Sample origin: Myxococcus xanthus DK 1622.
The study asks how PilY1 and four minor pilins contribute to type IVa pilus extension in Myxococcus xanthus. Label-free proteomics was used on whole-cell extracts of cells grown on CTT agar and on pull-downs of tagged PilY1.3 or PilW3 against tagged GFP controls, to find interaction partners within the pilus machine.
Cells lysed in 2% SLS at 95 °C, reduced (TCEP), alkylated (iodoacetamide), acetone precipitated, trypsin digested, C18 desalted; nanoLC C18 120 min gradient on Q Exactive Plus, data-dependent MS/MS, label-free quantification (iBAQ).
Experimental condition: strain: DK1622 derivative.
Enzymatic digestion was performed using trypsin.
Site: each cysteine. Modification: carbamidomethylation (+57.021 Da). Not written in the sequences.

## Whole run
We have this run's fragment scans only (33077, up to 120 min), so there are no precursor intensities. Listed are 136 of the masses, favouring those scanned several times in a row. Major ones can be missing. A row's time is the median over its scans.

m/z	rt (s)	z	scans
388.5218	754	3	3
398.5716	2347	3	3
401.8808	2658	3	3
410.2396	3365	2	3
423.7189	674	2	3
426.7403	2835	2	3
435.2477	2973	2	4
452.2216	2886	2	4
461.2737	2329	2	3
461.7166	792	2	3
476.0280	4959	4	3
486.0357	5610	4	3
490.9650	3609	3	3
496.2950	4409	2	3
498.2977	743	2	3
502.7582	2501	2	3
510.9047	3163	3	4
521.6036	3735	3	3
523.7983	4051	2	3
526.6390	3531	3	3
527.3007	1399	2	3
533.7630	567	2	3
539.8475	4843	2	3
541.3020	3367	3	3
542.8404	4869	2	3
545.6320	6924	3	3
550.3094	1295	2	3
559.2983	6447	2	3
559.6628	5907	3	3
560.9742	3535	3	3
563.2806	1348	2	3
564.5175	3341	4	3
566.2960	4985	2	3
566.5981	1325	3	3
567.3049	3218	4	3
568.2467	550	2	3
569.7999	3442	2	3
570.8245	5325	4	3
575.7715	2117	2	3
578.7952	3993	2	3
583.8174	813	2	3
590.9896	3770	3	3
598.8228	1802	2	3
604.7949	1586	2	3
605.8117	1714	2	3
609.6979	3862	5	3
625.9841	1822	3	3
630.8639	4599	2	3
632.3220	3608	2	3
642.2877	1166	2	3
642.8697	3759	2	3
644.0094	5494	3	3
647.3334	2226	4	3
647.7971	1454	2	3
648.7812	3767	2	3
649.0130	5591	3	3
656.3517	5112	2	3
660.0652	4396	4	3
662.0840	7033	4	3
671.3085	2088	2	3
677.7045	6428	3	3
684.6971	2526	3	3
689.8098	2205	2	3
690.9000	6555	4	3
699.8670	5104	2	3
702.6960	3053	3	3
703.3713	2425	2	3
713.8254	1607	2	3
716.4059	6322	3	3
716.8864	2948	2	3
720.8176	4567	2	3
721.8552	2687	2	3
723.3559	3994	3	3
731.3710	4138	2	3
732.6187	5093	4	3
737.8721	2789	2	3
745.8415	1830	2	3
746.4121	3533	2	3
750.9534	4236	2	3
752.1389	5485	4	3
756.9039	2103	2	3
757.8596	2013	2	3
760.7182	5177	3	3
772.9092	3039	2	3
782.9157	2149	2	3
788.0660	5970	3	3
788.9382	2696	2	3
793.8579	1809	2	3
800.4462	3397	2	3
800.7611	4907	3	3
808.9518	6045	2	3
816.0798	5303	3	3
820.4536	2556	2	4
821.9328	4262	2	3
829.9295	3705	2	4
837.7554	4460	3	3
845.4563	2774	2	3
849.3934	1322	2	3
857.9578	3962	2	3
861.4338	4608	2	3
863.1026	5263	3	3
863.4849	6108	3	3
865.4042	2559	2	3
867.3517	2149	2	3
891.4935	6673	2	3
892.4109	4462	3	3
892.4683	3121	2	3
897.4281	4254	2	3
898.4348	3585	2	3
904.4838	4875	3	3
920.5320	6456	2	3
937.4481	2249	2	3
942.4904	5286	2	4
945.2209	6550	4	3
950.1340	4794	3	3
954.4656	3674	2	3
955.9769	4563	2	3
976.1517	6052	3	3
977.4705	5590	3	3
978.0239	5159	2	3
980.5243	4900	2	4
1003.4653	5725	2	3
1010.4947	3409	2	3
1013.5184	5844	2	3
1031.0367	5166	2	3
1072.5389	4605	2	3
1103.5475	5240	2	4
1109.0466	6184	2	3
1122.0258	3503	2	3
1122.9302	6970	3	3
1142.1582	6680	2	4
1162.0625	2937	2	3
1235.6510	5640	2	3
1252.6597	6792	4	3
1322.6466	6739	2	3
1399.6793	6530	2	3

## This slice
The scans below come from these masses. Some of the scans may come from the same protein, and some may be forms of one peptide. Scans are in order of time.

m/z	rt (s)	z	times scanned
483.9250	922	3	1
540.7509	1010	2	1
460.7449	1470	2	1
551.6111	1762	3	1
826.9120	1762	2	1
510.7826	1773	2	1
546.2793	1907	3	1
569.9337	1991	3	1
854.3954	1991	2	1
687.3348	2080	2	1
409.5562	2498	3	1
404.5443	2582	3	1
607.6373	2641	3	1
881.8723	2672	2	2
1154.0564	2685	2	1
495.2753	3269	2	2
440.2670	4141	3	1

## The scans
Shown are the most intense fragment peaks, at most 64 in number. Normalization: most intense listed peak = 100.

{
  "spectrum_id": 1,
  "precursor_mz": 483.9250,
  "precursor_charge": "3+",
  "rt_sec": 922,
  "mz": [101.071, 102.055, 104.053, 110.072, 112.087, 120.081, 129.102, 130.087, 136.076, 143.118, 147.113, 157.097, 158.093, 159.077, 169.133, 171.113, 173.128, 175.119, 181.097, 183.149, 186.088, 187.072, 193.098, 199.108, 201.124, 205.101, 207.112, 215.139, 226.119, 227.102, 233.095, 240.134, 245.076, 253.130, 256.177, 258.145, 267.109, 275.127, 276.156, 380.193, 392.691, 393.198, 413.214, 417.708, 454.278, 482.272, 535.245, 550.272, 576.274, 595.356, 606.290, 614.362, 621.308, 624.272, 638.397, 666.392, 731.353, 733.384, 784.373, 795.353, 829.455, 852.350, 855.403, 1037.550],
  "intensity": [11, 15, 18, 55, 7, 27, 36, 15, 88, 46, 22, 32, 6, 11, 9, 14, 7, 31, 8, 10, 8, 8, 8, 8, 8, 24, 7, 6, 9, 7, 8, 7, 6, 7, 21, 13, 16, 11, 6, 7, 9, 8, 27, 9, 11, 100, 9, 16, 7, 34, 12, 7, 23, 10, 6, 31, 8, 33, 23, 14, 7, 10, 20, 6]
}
Peak assignments: 147.11 = y(1) +K; 276.16 = y(2) +E; 413.21 = y(3) +H; 207.11 = y(3)++; 550.27 = y(4) +H; 621.31 = y(5) +A; 784.37 = y(6) +Y; 392.69 = y(6)++; 855.40 = y(7) +A; 256.18 = b(2) +RV; 482.27 = b(4) +PE; 595.36 = b(5) +I; 666.39 = b(6) +A; 829.46 = b(7) +Y; 1037.55 = b(9) +AH; 129.10 = y(1)-H2O; 130.09 = y(1)-NH3; 258.15 = y(2)-H2O; 120.08 = b(2)-NH3++; 454.28 = a(4); 638.40 = a(6); 199.11 = int PE-CO; 227.10 = int PE; 267.11 = int HE; 275.13 = int HH; 102.06 = E immonium; 110.07 = H immonium; 112.09 = R-NH3 immonium; 136.08 = Y immonium
Call: RVPEIAYAHHEK
ID confidence: high
Source protein: GAF domain protein (MXAN_6298, Q1CYV0)

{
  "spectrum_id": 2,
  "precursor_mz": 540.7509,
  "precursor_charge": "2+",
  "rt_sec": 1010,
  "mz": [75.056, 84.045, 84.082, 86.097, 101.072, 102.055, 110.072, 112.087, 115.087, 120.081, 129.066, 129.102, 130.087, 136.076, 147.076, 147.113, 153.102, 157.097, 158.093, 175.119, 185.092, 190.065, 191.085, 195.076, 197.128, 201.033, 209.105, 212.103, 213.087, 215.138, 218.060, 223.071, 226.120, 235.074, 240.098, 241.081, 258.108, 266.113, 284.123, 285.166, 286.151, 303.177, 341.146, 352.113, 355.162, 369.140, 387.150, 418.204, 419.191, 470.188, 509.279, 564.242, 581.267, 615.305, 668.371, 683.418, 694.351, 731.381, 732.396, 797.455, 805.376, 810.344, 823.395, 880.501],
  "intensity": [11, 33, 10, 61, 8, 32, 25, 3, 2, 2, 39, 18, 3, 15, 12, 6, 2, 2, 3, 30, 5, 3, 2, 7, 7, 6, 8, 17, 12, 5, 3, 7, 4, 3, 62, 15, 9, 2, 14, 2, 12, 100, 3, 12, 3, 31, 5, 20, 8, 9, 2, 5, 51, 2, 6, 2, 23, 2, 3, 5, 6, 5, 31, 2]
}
Peak assignments: 175.12 = y(1) +R; 303.18 = y(2) +Q; 418.20 = y(3) +D; 581.27 = y(4) +Y; 694.35 = y(5) +I; 823.40 = y(6) +E; 258.11 = b(2) +EQ; 387.15 = b(3) +E; 158.09 = y(1)-NH3; 285.17 = y(2)-H2O; 286.15 = y(2)-NH3; 564.24 = y(4)-NH3; 805.38 = y(6)-H2O; 240.10 = b(2)-H2O; 241.08 = b(2)-NH3; 369.14 = b(3)-H2O; 102.06 = a(1); 84.05 = E-H2O immonium; 86.10 = L/I immonium; 101.07 = Q immonium; 112.09 = R-NH3 immonium; 136.08 = Y immonium
Call: EQEIYDQR
ID confidence: high
Source protein: Lysine--tRNA ligase (lysS, Q1D380)

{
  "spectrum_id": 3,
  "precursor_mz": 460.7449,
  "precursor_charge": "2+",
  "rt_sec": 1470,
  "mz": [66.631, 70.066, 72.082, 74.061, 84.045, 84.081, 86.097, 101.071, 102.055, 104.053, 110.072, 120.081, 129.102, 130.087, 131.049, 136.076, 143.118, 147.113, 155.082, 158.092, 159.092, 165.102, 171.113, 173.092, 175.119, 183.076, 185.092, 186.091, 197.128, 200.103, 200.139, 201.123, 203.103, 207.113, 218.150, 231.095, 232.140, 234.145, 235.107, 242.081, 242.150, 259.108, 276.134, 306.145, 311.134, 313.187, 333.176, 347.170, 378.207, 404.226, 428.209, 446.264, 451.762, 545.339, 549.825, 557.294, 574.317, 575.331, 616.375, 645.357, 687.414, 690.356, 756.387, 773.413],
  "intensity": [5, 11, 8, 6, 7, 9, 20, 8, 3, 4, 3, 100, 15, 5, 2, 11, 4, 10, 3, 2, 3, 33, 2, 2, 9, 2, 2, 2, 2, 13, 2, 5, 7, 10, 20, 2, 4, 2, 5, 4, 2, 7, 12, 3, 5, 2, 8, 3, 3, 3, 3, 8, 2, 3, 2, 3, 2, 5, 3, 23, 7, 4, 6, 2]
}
Peak assignments: 147.11 = y(1) +K; 218.15 = y(2) +A; 333.18 = y(3) +D; 446.26 = y(4) +L; 574.32 = y(5) +Q; 645.36 = y(6) +A; 773.41 = y(7) +Q; 276.13 = b(2) +FQ; 347.17 = b(3) +A; 129.10 = y(1)-H2O; 130.09 = y(1)-NH3; 200.14 = y(2)-H2O; 201.12 = y(2)-NH3; 557.29 = y(5)-NH3; 756.39 = y(7)-NH3; 378.21 = y(7)-H2O++; 259.11 = b(2)-NH3; 200.10 = int QA; 242.15 = int QL; 313.19 = int AQL; 84.05 = Q-NH3 immonium; 84.08 = K-NH3 immonium; 86.10 = L/I immonium; 101.07 = Q immonium; 120.08 = F immonium
Call: FQAQLDAK
ID confidence: high
Source protein: Lysine--tRNA ligase (lysS, Q1D380)
Looks chimeric with: AYAAVATVR (2+, m/z 461.26): 175.12 = y(1); 235.11 = b(2); 306.15 = b(3); 545.34 = y(5); 616.38 = y(6); 687.41 = y(7)

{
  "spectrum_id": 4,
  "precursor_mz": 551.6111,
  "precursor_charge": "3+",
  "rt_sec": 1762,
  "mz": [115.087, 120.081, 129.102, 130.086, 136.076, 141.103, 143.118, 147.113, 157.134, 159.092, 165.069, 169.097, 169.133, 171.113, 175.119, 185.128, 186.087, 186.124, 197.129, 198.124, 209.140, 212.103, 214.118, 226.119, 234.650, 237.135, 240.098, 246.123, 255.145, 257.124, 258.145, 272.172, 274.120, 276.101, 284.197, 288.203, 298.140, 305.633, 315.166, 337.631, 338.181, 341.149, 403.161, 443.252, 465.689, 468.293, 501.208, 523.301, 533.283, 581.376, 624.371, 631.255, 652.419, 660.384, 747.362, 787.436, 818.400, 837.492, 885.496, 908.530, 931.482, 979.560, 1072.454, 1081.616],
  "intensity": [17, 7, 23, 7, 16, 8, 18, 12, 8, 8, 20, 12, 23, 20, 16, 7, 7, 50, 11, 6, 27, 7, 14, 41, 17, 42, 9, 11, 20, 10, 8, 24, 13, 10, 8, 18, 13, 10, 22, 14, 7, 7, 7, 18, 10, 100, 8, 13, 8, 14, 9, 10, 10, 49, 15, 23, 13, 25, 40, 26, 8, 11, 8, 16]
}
Peak assignments: 175.12 = y(1) +R; 272.17 = y(2) +P; 186.12 = y(3)++ +V; 468.29 = y(4) +P; 234.65 = y(4)++; 581.38 = y(5) +L; 652.42 = y(6) +A; 837.49 = y(9) +GGA; 908.53 = y(10) +A; 979.56 = y(11) +A; 276.10 = b(2) +M(ox)Q; 337.63 = b(6)++; 465.69 = b(10)++; 501.21 = b(11)++ +A; 1072.45 = b(12) +A; 255.15 = y(2)-NH3; 212.10 = b(2)-CH4SO; 186.09 = int AGG; 257.12 = int AAGG
Call: M(ox)QSSSHAAGGAALPVPR
ID confidence: high
Source protein: Cytochrome c oxidase, subunit III (coxC, Q1CZF0)

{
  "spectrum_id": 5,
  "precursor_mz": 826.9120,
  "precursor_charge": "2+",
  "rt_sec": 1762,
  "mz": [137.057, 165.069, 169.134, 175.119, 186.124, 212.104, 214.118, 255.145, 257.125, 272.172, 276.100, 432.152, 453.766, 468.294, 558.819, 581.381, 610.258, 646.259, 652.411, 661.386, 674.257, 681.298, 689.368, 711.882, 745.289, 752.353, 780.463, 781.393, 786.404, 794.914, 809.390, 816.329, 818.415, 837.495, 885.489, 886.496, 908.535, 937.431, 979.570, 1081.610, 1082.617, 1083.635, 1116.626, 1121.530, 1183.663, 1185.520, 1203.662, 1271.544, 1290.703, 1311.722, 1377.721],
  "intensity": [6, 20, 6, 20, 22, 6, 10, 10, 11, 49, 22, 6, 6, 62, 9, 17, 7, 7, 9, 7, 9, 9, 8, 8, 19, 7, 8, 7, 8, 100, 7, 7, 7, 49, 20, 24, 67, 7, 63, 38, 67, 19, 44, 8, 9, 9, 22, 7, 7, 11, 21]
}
The same neutral mass as scan 4, in a different charge state and at about the same time. The peaks in common include that scan's y(1), y(2), y(4), y(5), y(6), y(9), y(10) and y(11).
Peak assignments: 175.12 = y(1) +R; 272.17 = y(2) +P; 468.29 = y(4) +PV; 581.38 = y(5) +L; 652.41 = y(6) +A; 780.46 = y(8) +GA; 837.50 = y(9) +G; 908.54 = y(10) +A; 979.57 = y(11) +A; 1116.63 = y(12) +H; 558.82 = y(12)++; 1203.66 = y(13) +S; 1290.70 = y(14) +S; 1377.72 = y(15) +S; 689.37 = y(15)++; 276.10 = b(2) +M(ox)Q; 674.26 = b(6); 745.29 = b(7) +A; 816.33 = b(8) +A; 1185.52 = b(13); 255.15 = y(2)-NH3; 212.10 = b(2)-CH4SO; 432.15 = b(4)-H2O; 610.26 = b(6)-CH4SO; 681.30 = b(7)-CH4SO; 1121.53 = b(13)-CH4SO; 646.26 = a(6); 794.91 = parent-CH4SO++; 257.13 = int AAGG
Call: M(ox)QSSSHAAGGAALPVPR
ID confidence: high
Source protein: Cytochrome c oxidase, subunit III (coxC, Q1CZF0)

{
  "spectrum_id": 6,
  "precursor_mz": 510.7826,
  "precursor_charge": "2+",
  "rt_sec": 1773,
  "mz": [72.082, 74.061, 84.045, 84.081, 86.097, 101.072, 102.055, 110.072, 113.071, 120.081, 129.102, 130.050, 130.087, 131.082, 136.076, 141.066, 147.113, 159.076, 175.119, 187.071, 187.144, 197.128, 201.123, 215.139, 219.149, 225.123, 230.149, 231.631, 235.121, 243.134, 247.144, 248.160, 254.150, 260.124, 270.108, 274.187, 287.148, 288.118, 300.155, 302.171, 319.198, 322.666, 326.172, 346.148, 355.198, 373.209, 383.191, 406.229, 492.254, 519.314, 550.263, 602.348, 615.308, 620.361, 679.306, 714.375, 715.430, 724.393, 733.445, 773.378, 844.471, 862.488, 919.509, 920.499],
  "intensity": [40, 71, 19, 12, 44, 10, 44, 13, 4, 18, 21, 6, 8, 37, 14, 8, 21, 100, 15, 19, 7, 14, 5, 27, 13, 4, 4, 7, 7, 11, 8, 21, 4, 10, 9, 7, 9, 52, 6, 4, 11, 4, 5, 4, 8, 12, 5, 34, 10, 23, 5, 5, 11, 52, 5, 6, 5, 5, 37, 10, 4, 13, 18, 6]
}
Peak assignments: 147.11 = y(1) +K; 248.16 = y(2) +T; 319.20 = y(3) +A; 406.23 = y(4) +S; 519.31 = y(5) +L; 620.36 = y(6) +T; 733.45 = y(7) +L; 862.49 = y(8) +E; 919.51 = y(9) +G; 159.08 = b(2) +TG; 288.12 = b(3) +E; 129.10 = y(1)-H2O; 130.09 = y(1)-NH3; 230.15 = y(2)-H2O; 302.17 = y(3)-NH3; 602.35 = y(6)-H2O; 715.43 = y(7)-H2O; 844.47 = y(8)-H2O; 141.07 = b(2)-H2O; 270.11 = b(3)-H2O; 383.19 = b(4)-H2O; 74.06 = a(1); 131.08 = a(2); 260.12 = a(3); 187.07 = int GE; 187.14 = int LT-CO; 197.13 = int LT-H2O; 201.12 = int LS; 215.14 = int LT; 225.12 = int EL-H2O; 243.13 = int EL; 300.16 = int GEL; 373.21 = int TLSA; 84.05 = E-H2O immonium; 84.08 = K-NH3 immonium; 86.10 = L/I immonium; 102.06 = E immonium
Call: TGELTLSATK
ID confidence: high
Source protein: Lysine--tRNA ligase (lysS, Q1D380)

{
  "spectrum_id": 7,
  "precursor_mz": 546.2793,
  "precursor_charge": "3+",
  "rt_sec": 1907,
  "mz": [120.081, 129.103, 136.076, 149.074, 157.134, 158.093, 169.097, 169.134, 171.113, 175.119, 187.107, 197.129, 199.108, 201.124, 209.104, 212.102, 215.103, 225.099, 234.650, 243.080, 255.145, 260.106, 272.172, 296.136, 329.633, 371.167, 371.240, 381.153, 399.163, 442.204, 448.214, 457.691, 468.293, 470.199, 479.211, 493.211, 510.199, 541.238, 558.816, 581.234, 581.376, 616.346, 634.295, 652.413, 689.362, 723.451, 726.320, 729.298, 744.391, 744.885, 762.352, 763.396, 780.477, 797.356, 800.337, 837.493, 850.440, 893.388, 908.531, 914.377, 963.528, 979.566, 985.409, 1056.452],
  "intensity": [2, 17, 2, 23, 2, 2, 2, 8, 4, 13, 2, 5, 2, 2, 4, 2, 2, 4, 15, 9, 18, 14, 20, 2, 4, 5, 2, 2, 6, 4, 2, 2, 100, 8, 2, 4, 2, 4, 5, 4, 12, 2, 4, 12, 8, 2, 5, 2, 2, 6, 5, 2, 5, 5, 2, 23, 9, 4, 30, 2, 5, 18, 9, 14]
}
Against scan 5, the neutral mass is about 15.99 Da lighter. The peaks in common include that scan's y(5), y(6), y(8), y(9), y(10), y(11), y(12)++ and y(15)++. Moved by the same mass: scan 5's b(2) to 260.11, b(7) to 729.30, b(8) to 800.34.
Peak assignments: 175.12 = y(1) +R; 272.17 = y(2) +P; 371.24 = y(3) +V; 468.29 = y(4) +P; 234.65 = y(4)++; 581.38 = y(5) +L; 652.41 = y(6) +A; 723.45 = y(7) +A; 780.48 = y(8) +G; 837.49 = y(9) +G; 908.53 = y(10) +A; 979.57 = y(11) +A; 558.82 = y(12)++ +H; 689.36 = y(15)++ +SSS; 260.11 = b(2) +MQ; 329.63 = b(6)++; 729.30 = b(7) +A; 800.34 = b(8) +A; 914.38 = b(10) +GG; 457.69 = b(10)++; 985.41 = b(11) +A; 493.21 = b(11)++; 1056.45 = b(12) +A; 158.09 = y(1)-NH3; 255.15 = y(2)-NH3; 744.39 = y(16)-H2O++; 744.89 = y(16)-NH3++; 243.08 = b(2)-NH3; 169.13 = int PV-CO; 197.13 = int PV; 209.10 = int HA; 225.10 = int SH; 296.14 = int SHA; 399.16 = int SSSH
Call: MQSSSHAAGGAALPVPR
ID confidence: high
Source protein: Cytochrome c oxidase, subunit III (coxC, Q1CZF0)

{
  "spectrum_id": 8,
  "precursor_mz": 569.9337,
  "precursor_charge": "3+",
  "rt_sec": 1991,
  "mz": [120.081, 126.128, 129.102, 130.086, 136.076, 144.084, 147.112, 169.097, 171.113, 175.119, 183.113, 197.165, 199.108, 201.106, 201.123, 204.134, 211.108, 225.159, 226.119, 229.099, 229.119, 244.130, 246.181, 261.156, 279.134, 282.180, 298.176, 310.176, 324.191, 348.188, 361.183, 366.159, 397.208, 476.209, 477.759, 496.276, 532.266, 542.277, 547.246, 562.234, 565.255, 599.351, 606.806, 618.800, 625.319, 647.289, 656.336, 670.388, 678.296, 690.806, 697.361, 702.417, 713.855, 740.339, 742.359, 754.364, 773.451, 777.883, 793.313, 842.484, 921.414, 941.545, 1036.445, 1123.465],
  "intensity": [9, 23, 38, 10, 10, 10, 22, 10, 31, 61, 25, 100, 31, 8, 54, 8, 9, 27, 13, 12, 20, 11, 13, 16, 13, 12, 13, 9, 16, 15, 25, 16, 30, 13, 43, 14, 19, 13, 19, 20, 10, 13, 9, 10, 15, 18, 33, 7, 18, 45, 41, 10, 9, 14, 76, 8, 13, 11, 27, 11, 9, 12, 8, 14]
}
Peak assignments: 175.12 = y(1) +R; 361.18 = y(3) +AD; 476.21 = y(4) +D; 547.25 = y(5) +A; 793.31 = y(7) +DM; 921.41 = y(8) +K; 1036.45 = y(9) +D; 1123.47 = y(10) +S; 562.23 = y(10)++; 647.29 = y(12)++ +GL; 690.81 = y(13)++ +S; 740.34 = y(14)++ +V; 229.12 = b(2) +EV; 211.11 = b(2)-H2O; 310.18 = b(3)-H2O; 397.21 = b(4)-H2O; 201.12 = a(2); 226.12 = int VSG-H2O; 244.13 = int VSG
Call: EVVSGLSDKDMADADR
ID confidence: high
Source protein: Lysine--tRNA ligase (lysS, Q1D380)

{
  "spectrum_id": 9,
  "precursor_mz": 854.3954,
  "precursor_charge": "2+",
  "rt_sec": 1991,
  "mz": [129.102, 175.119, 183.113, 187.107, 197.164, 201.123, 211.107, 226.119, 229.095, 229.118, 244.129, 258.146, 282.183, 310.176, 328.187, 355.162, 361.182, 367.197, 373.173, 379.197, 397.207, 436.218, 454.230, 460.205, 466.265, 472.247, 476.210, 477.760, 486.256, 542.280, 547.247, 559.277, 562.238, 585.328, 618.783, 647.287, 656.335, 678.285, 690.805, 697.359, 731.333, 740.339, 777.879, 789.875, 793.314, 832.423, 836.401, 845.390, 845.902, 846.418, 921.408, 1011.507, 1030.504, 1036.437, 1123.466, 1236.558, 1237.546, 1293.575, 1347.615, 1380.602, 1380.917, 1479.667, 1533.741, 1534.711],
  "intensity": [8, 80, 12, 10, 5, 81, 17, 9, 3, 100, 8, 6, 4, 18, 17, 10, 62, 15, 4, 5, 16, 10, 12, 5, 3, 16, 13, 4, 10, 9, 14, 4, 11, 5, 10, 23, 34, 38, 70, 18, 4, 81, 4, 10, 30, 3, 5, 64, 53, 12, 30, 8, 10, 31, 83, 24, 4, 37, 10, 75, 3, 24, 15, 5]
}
The same neutral mass as scan 8, at another charge and at about the same time. Recurring here: scan 8's y(7), y(8), y(9), y(10), y(10)++, y(12)++, y(13)++ and y(14)++.
Peak assignments: 175.12 = y(1) +R; 361.18 = y(3) +AD; 476.21 = y(4) +D; 547.25 = y(5) +A; 678.29 = y(6) +M; 793.31 = y(7) +D; 921.41 = y(8) +K; 1036.44 = y(9) +D; 1123.47 = y(10) +S; 562.24 = y(10)++; 1236.56 = y(11) +L; 618.78 = y(11)++; 1293.58 = y(12) +G; 647.29 = y(12)++; 1380.60 = y(13) +S; 690.81 = y(13)++; 1479.67 = y(14) +V; 740.34 = y(14)++; 789.88 = y(15)++ +V; 229.12 = b(2) +EV; 328.19 = b(3) +V; 585.33 = b(6) +SGL; 1030.50 = b(10); 1347.62 = b(13) +MAD; 731.33 = y(14)-H2O++; 211.11 = b(2)-H2O; 310.18 = b(3)-H2O; 397.21 = b(4)-H2O; 454.23 = b(5)-H2O; 201.12 = a(2); 845.39 = parent-H2O++; 187.11 = int VS; 244.13 = int DK; 258.15 = int SGL; 373.17 = int GLSD
Call: EVVSGLSDKDMADADR
ID confidence: high
Source protein: Lysine--tRNA ligase (lysS, Q1D380)

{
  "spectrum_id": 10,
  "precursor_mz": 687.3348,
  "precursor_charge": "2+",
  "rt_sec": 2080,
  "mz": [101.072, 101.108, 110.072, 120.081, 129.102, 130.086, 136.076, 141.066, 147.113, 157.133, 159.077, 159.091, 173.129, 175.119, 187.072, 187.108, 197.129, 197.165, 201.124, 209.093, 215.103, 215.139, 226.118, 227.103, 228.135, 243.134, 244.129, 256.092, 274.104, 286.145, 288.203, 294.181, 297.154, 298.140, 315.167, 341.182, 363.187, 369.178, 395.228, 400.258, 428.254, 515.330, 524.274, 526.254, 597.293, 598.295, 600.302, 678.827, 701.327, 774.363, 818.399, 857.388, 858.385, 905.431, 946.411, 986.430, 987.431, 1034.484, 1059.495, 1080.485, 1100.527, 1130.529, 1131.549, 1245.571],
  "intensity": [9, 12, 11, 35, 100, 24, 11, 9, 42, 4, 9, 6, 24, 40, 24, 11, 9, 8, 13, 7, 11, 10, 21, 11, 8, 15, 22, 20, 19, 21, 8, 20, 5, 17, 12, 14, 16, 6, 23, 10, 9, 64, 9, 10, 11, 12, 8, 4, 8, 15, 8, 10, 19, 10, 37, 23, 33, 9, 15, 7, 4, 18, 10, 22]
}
Peak assignments: 147.11 = y(1) +K; 294.18 = y(2) +F; 395.23 = y(3) +T; 524.27 = y(4) +E; 774.36 = y(6) +SY; 946.41 = y(8) +GD; 1059.50 = y(9) +L; 1130.53 = y(10) +A; 1245.57 = y(11) +D; 244.13 = b(2) +KD; 315.17 = b(3) +A; 428.25 = b(4) +L; 600.30 = b(6) +GD; 1080.49 = b(10); 129.10 = y(1)-H2O; 130.09 = y(1)-NH3; 226.12 = b(2)-H2O; 227.10 = b(2)-NH3; 297.15 = b(3)-H2O; 298.14 = b(3)-NH3; 101.11 = a(1); 400.26 = a(4); 678.83 = parent-NH3++; 120.08 = F immonium; 136.08 = Y immonium
Call: KDALGDSYETFK
ID confidence: high
Source protein: Lysine--tRNA ligase (lysS, Q1D380)

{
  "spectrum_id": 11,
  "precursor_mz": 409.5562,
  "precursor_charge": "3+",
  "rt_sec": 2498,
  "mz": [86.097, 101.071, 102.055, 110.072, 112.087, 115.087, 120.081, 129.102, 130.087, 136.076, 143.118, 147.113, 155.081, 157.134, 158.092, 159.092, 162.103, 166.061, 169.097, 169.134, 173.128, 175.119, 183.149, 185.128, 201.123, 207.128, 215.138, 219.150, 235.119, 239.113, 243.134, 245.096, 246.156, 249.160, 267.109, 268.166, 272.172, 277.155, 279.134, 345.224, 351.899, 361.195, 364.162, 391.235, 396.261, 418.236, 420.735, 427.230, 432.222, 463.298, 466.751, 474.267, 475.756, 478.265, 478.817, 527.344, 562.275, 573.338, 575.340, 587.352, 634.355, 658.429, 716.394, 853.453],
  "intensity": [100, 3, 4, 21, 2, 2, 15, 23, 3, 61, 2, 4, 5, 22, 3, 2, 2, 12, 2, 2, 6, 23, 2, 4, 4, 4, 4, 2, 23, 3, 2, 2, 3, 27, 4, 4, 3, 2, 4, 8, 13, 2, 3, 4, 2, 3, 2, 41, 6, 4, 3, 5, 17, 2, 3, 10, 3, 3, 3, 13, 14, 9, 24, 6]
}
Peak assignments: 175.12 = y(1) +R; 345.22 = y(3) +GL; 474.27 = y(4) +E; 587.35 = y(5) +L; 716.39 = y(6) +E; 853.45 = y(7) +H; 427.23 = y(7)++; 475.76 = y(8)++ +P; 277.16 = b(2) +LY; 158.09 = y(1)-NH3; 466.75 = y(8)-H2O++; 249.16 = a(2); 215.14 = int EL-CO; 235.12 = int PH; 239.11 = int HE-CO; 243.13 = int EL; 267.11 = int HE; 364.16 = int PHE; 86.10 = L/I immonium; 102.06 = E immonium; 110.07 = H immonium; 112.09 = R-NH3 immonium; 136.08 = Y immonium
Call: LYPHELEGLR
ID confidence: high
Source protein: GAF domain protein (MXAN_6298, Q1CYV0)

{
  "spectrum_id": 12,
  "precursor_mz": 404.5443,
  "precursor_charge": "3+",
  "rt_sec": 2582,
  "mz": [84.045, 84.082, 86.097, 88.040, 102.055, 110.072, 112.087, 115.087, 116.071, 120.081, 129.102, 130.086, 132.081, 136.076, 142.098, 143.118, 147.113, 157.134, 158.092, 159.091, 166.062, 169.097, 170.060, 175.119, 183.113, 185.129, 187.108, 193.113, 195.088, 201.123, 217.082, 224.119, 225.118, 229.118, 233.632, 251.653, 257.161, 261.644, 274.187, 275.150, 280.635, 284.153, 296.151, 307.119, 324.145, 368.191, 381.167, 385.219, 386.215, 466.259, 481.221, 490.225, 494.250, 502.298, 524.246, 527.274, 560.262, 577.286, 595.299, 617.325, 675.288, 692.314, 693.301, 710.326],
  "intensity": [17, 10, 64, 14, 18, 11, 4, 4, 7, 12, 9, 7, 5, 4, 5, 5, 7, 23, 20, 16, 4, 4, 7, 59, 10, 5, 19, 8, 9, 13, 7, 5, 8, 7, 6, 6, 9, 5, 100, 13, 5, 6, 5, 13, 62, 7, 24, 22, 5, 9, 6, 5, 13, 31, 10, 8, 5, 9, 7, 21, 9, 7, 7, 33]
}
Peak assignments: 175.12 = y(1) +R; 274.19 = y(2) +V; 502.30 = y(4) +VE; 251.65 = y(4)++; 617.33 = y(5) +D; 324.15 = b(2) +WH; 381.17 = b(3) +G; 494.25 = b(4) +L; 595.30 = b(5) +T; 710.33 = b(6) +D; 158.09 = y(1)-NH3; 257.16 = y(2)-NH3; 385.22 = y(3)-H2O; 193.11 = y(3)-H2O++; 577.29 = b(5)-H2O; 692.31 = b(6)-H2O; 296.15 = a(2); 466.26 = a(4); 195.09 = int HG; 201.12 = int VE-CO; 217.08 = int TD; 229.12 = int VE; 84.05 = E-H2O immonium; 86.10 = L/I immonium; 88.04 = D immonium; 102.06 = E immonium; 110.07 = H immonium; 112.09 = R-NH3 immonium; 159.09 = W immonium
Call: WHGLTDVEVR
ID confidence: high
Source protein: Lysine--tRNA ligase (lysS, Q1D380)

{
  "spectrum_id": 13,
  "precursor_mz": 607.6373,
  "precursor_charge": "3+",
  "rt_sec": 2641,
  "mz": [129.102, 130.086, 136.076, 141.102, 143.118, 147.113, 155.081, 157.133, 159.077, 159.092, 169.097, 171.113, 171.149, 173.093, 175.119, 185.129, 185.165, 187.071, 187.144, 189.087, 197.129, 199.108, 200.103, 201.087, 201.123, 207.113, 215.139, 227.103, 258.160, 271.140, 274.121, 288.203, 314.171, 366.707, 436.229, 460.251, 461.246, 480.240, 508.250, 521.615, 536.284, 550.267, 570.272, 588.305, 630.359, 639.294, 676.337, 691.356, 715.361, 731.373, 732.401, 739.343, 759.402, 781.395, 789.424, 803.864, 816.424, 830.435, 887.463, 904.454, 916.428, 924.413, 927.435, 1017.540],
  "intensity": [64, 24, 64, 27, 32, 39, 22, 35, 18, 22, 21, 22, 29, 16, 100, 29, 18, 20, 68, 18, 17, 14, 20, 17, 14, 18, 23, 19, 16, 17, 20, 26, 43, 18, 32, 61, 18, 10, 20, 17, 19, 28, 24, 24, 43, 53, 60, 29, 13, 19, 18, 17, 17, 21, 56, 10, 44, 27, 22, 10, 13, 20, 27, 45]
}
Peak assignments: 175.12 = y(1) +R; 460.25 = y(4) +GID; 630.36 = y(6) +GI; 759.40 = y(7) +E; 816.42 = y(8) +G; 887.46 = y(9) +A; 185.13 = b(2) +AL; 314.17 = b(3) +E; 508.25 = b(5) +HG; 639.29 = b(6) +M; 916.43 = b(9)-H2O; 157.13 = a(2)
Call: ALEHGMPPTAGEGIGIDR
ID confidence: high
Source protein: Lysine--tRNA ligase (lysS, Q1D380)

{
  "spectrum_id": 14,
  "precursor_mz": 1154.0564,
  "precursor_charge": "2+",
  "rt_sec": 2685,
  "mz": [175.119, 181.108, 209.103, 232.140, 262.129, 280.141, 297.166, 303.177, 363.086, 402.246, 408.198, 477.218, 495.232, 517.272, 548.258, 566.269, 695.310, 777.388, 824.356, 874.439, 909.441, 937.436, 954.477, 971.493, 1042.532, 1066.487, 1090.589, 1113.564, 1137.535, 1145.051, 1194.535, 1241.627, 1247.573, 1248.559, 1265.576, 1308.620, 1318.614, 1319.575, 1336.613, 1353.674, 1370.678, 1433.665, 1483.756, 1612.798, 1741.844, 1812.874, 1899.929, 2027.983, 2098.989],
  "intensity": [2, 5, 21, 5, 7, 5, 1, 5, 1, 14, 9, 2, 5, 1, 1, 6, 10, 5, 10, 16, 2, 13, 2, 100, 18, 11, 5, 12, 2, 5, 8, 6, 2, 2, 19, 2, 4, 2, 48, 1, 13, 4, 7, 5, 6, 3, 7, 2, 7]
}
Peak assignments: 175.12 = y(1) +R; 232.14 = y(2) +G; 303.18 = y(3) +A; 402.25 = y(4) +V; 517.27 = y(5) +D; 777.39 = y(7) +PY; 874.44 = y(8) +P; 971.49 = y(9) +P; 1042.53 = y(10) +A; 1113.56 = y(11) +A; 1241.63 = y(12) +Q; 1370.68 = y(13) +E; 1483.76 = y(14) +I; 1612.80 = y(15) +E; 1741.84 = y(16) +E; 1812.87 = y(17) +A; 2027.98 = y(19) +QS; 2098.99 = y(20) +A; 209.10 = b(2) +HA; 280.14 = b(3) +A; 408.20 = b(4) +Q; 495.23 = b(5) +S; 566.27 = b(6) +A; 695.31 = b(7) +E; 824.36 = b(8) +E; 937.44 = b(9) +I; 1066.49 = b(10) +E; 1194.54 = b(11) +Q; 1265.58 = b(12) +A; 1336.61 = b(13) +A; 1433.67 = b(14) +P; 954.48 = y(9)-NH3; 262.13 = b(3)-H2O; 477.22 = b(5)-H2O; 548.26 = b(6)-H2O; 1247.57 = b(12)-H2O; 1248.56 = b(12)-NH3; 1318.61 = b(13)-H2O; 1319.58 = b(13)-NH3; 181.11 = a(2); 909.44 = a(9); 1308.62 = a(13); 1145.05 = parent-H2O++
Call: HAAQSAEEIEQAAPPPYDVAGR
ID confidence: high
Source protein: Lysine--tRNA ligase (lysS, Q1D380)

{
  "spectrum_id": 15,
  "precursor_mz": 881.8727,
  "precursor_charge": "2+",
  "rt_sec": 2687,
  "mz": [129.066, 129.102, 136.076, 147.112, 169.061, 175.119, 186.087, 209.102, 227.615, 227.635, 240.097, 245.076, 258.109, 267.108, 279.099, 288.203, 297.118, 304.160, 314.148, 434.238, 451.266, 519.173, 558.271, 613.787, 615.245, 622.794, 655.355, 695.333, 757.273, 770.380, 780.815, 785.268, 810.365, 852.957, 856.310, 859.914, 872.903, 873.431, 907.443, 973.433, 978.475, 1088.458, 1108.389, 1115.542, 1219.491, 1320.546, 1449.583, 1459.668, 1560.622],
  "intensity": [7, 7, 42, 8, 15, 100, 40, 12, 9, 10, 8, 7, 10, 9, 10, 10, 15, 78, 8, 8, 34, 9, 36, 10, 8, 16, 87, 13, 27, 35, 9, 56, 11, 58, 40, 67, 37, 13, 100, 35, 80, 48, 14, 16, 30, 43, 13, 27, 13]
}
Peak assignments: 175.12 = y(1) +R; 288.20 = y(2) +I; 451.27 = y(3) +Y; 695.33 = y(5) +ED; 810.37 = y(6) +D; 973.43 = y(7) +Y; 1088.46 = y(8) +D; 1219.49 = y(9) +M; 1320.55 = y(10) +T; 1449.58 = y(11) +E; 186.09 = b(2) +GQ; 314.15 = b(3) +Q; 434.24 = y(3)-NH3; 1560.62 = y(12)-NH3; 780.82 = y(12)-NH3++; 169.06 = b(2)-NH3; 297.12 = b(3)-NH3; 136.08 = Y immonium
Call: GQQETMDYDEDYIR
ID confidence: fairly high
Source protein: Lysine--tRNA ligase (lysS, Q1D380)

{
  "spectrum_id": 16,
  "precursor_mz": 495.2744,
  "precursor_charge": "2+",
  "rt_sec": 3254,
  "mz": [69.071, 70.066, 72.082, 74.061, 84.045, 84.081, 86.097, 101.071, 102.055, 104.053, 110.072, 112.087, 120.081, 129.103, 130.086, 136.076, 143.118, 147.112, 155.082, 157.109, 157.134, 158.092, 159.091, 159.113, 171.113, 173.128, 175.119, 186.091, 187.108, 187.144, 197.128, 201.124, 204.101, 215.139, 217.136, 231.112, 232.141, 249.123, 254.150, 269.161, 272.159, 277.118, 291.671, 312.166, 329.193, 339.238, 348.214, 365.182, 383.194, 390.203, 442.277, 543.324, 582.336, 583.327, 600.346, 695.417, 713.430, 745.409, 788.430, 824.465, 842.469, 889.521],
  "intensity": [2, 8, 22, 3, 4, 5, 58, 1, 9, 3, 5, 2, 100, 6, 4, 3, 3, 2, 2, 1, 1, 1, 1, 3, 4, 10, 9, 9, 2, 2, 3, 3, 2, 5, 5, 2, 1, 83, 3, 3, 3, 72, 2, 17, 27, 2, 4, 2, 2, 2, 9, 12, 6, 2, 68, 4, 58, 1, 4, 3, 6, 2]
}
Peak assignments: 175.12 = y(1) +R; 232.14 = y(2) +G; 329.19 = y(3) +P; 442.28 = y(4) +L; 543.32 = y(5) +T; 600.35 = y(6) +G; 713.43 = y(7) +I; 842.47 = y(8) +E; 277.12 = b(2) +FE; 390.20 = b(3) +I; 157.11 = y(1)-H2O; 158.09 = y(1)-NH3; 312.17 = y(3)-NH3; 582.34 = y(6)-H2O; 291.67 = y(6)-H2O++; 695.42 = y(7)-H2O; 348.21 = y(7)-H2O++; 824.47 = y(8)-H2O; 249.12 = a(2); 143.12 = int IG-CO; 155.08 = int PG; 171.11 = int IG; 187.14 = int TL-CO; 197.13 = int TL-H2O; 215.14 = int TL; 254.15 = int IGT-H2O; 272.16 = int IGT; 70.07 = P immonium; 74.06 = T immonium; 84.05 = E-H2O immonium; 86.10 = L/I immonium; 102.06 = E immonium; 112.09 = R-NH3 immonium; 120.08 = F immonium
Call: FEIGTLPGR
ID confidence: high
Source protein: Cytochrome c oxidase, subunit III (coxC, Q1CZF0)

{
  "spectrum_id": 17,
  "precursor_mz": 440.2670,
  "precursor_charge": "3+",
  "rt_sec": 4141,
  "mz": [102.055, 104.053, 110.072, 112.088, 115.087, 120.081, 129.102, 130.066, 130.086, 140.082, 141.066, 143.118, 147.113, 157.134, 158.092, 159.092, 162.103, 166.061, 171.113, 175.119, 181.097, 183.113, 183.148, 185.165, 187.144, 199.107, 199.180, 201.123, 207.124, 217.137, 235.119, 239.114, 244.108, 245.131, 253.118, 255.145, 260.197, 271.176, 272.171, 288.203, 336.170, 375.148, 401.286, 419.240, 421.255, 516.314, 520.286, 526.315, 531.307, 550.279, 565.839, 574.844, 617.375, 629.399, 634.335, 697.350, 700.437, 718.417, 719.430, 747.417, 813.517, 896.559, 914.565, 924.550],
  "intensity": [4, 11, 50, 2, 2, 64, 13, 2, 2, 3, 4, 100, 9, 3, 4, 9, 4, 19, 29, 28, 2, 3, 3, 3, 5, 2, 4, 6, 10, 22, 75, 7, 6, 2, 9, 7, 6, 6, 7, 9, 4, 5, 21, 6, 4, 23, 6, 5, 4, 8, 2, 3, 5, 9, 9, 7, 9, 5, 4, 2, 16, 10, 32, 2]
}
Peak assignments: 175.12 = y(1) +R; 288.20 = y(2) +L; 401.29 = y(3) +I; 516.31 = y(4) +D; 629.40 = y(5) +L; 700.44 = y(6) +A; 813.52 = y(7) +L; 914.57 = y(8) +T; 526.32 = y(9)++ +H; 574.84 = y(10)++ +P; 171.11 = b(2) +AV; 158.09 = y(1)-NH3; 271.18 = y(2)-NH3; 896.56 = y(8)-H2O; 565.84 = y(10)-H2O++; 143.12 = a(2); 207.12 = int PH-CO; 235.12 = int PH; 239.11 = int HT; 520.29 = int PHTLA; 110.07 = H immonium; 112.09 = R-NH3 immonium
Call: AVPHTLALDILR
ID confidence: high
Source protein: GAF domain protein (MXAN_6298, Q1CYV0)

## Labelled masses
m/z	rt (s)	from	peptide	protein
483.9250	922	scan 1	RVPEIAYAHHEK	GAF domain protein (Q1CYV0)
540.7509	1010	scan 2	EQEIYDQR	lysS
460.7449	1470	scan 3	FQAQLDAK	lysS
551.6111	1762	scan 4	M(ox)QSSSHAAGGAALPVPR	coxC
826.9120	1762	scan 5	M(ox)QSSSHAAGGAALPVPR	coxC
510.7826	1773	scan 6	TGELTLSATK	lysS
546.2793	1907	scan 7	MQSSSHAAGGAALPVPR	coxC
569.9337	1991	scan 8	EVVSGLSDKDMADADR	lysS
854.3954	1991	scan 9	EVVSGLSDKDMADADR	lysS
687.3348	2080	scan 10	KDALGDSYETFK	lysS
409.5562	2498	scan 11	LYPHELEGLR	GAF domain protein (Q1CYV0)
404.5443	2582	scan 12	WHGLTDVEVR	lysS
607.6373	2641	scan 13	ALEHGMPPTAGEGIGIDR	lysS
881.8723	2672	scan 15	GQQETMDYDEDYIR	lysS
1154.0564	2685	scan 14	HAAQSAEEIEQAAPPPYDVAGR	lysS
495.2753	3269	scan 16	FEIGTLPGR	coxC
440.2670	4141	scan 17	AVPHTLALDILR	GAF domain protein (Q1CYV0)

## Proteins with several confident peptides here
- Scans 1, 11 and 17: 3 peptides of GAF domain protein (MXAN_6298, Q1CYV0). These scans cover residues 264-273, 409-420 and 459-470 of its 500 residues.
- Scans 2, 3, 6, 8, 9, 10, 12, 13, 14 and 15: 9 peptides of Lysine--tRNA ligase (lysS, Q1D380). These scans cover residues 21-28, 60-81, 109-120, 139-148, 163-172, 341-356, 451-458 and 461-492 of its 517 residues.
- Scans 4, 5, 7 and 16: 2 peptides of Cytochrome c oxidase, subunit III (coxC, Q1CZF0). These scans cover residues 1-17 and 132-140 of its 222 residues.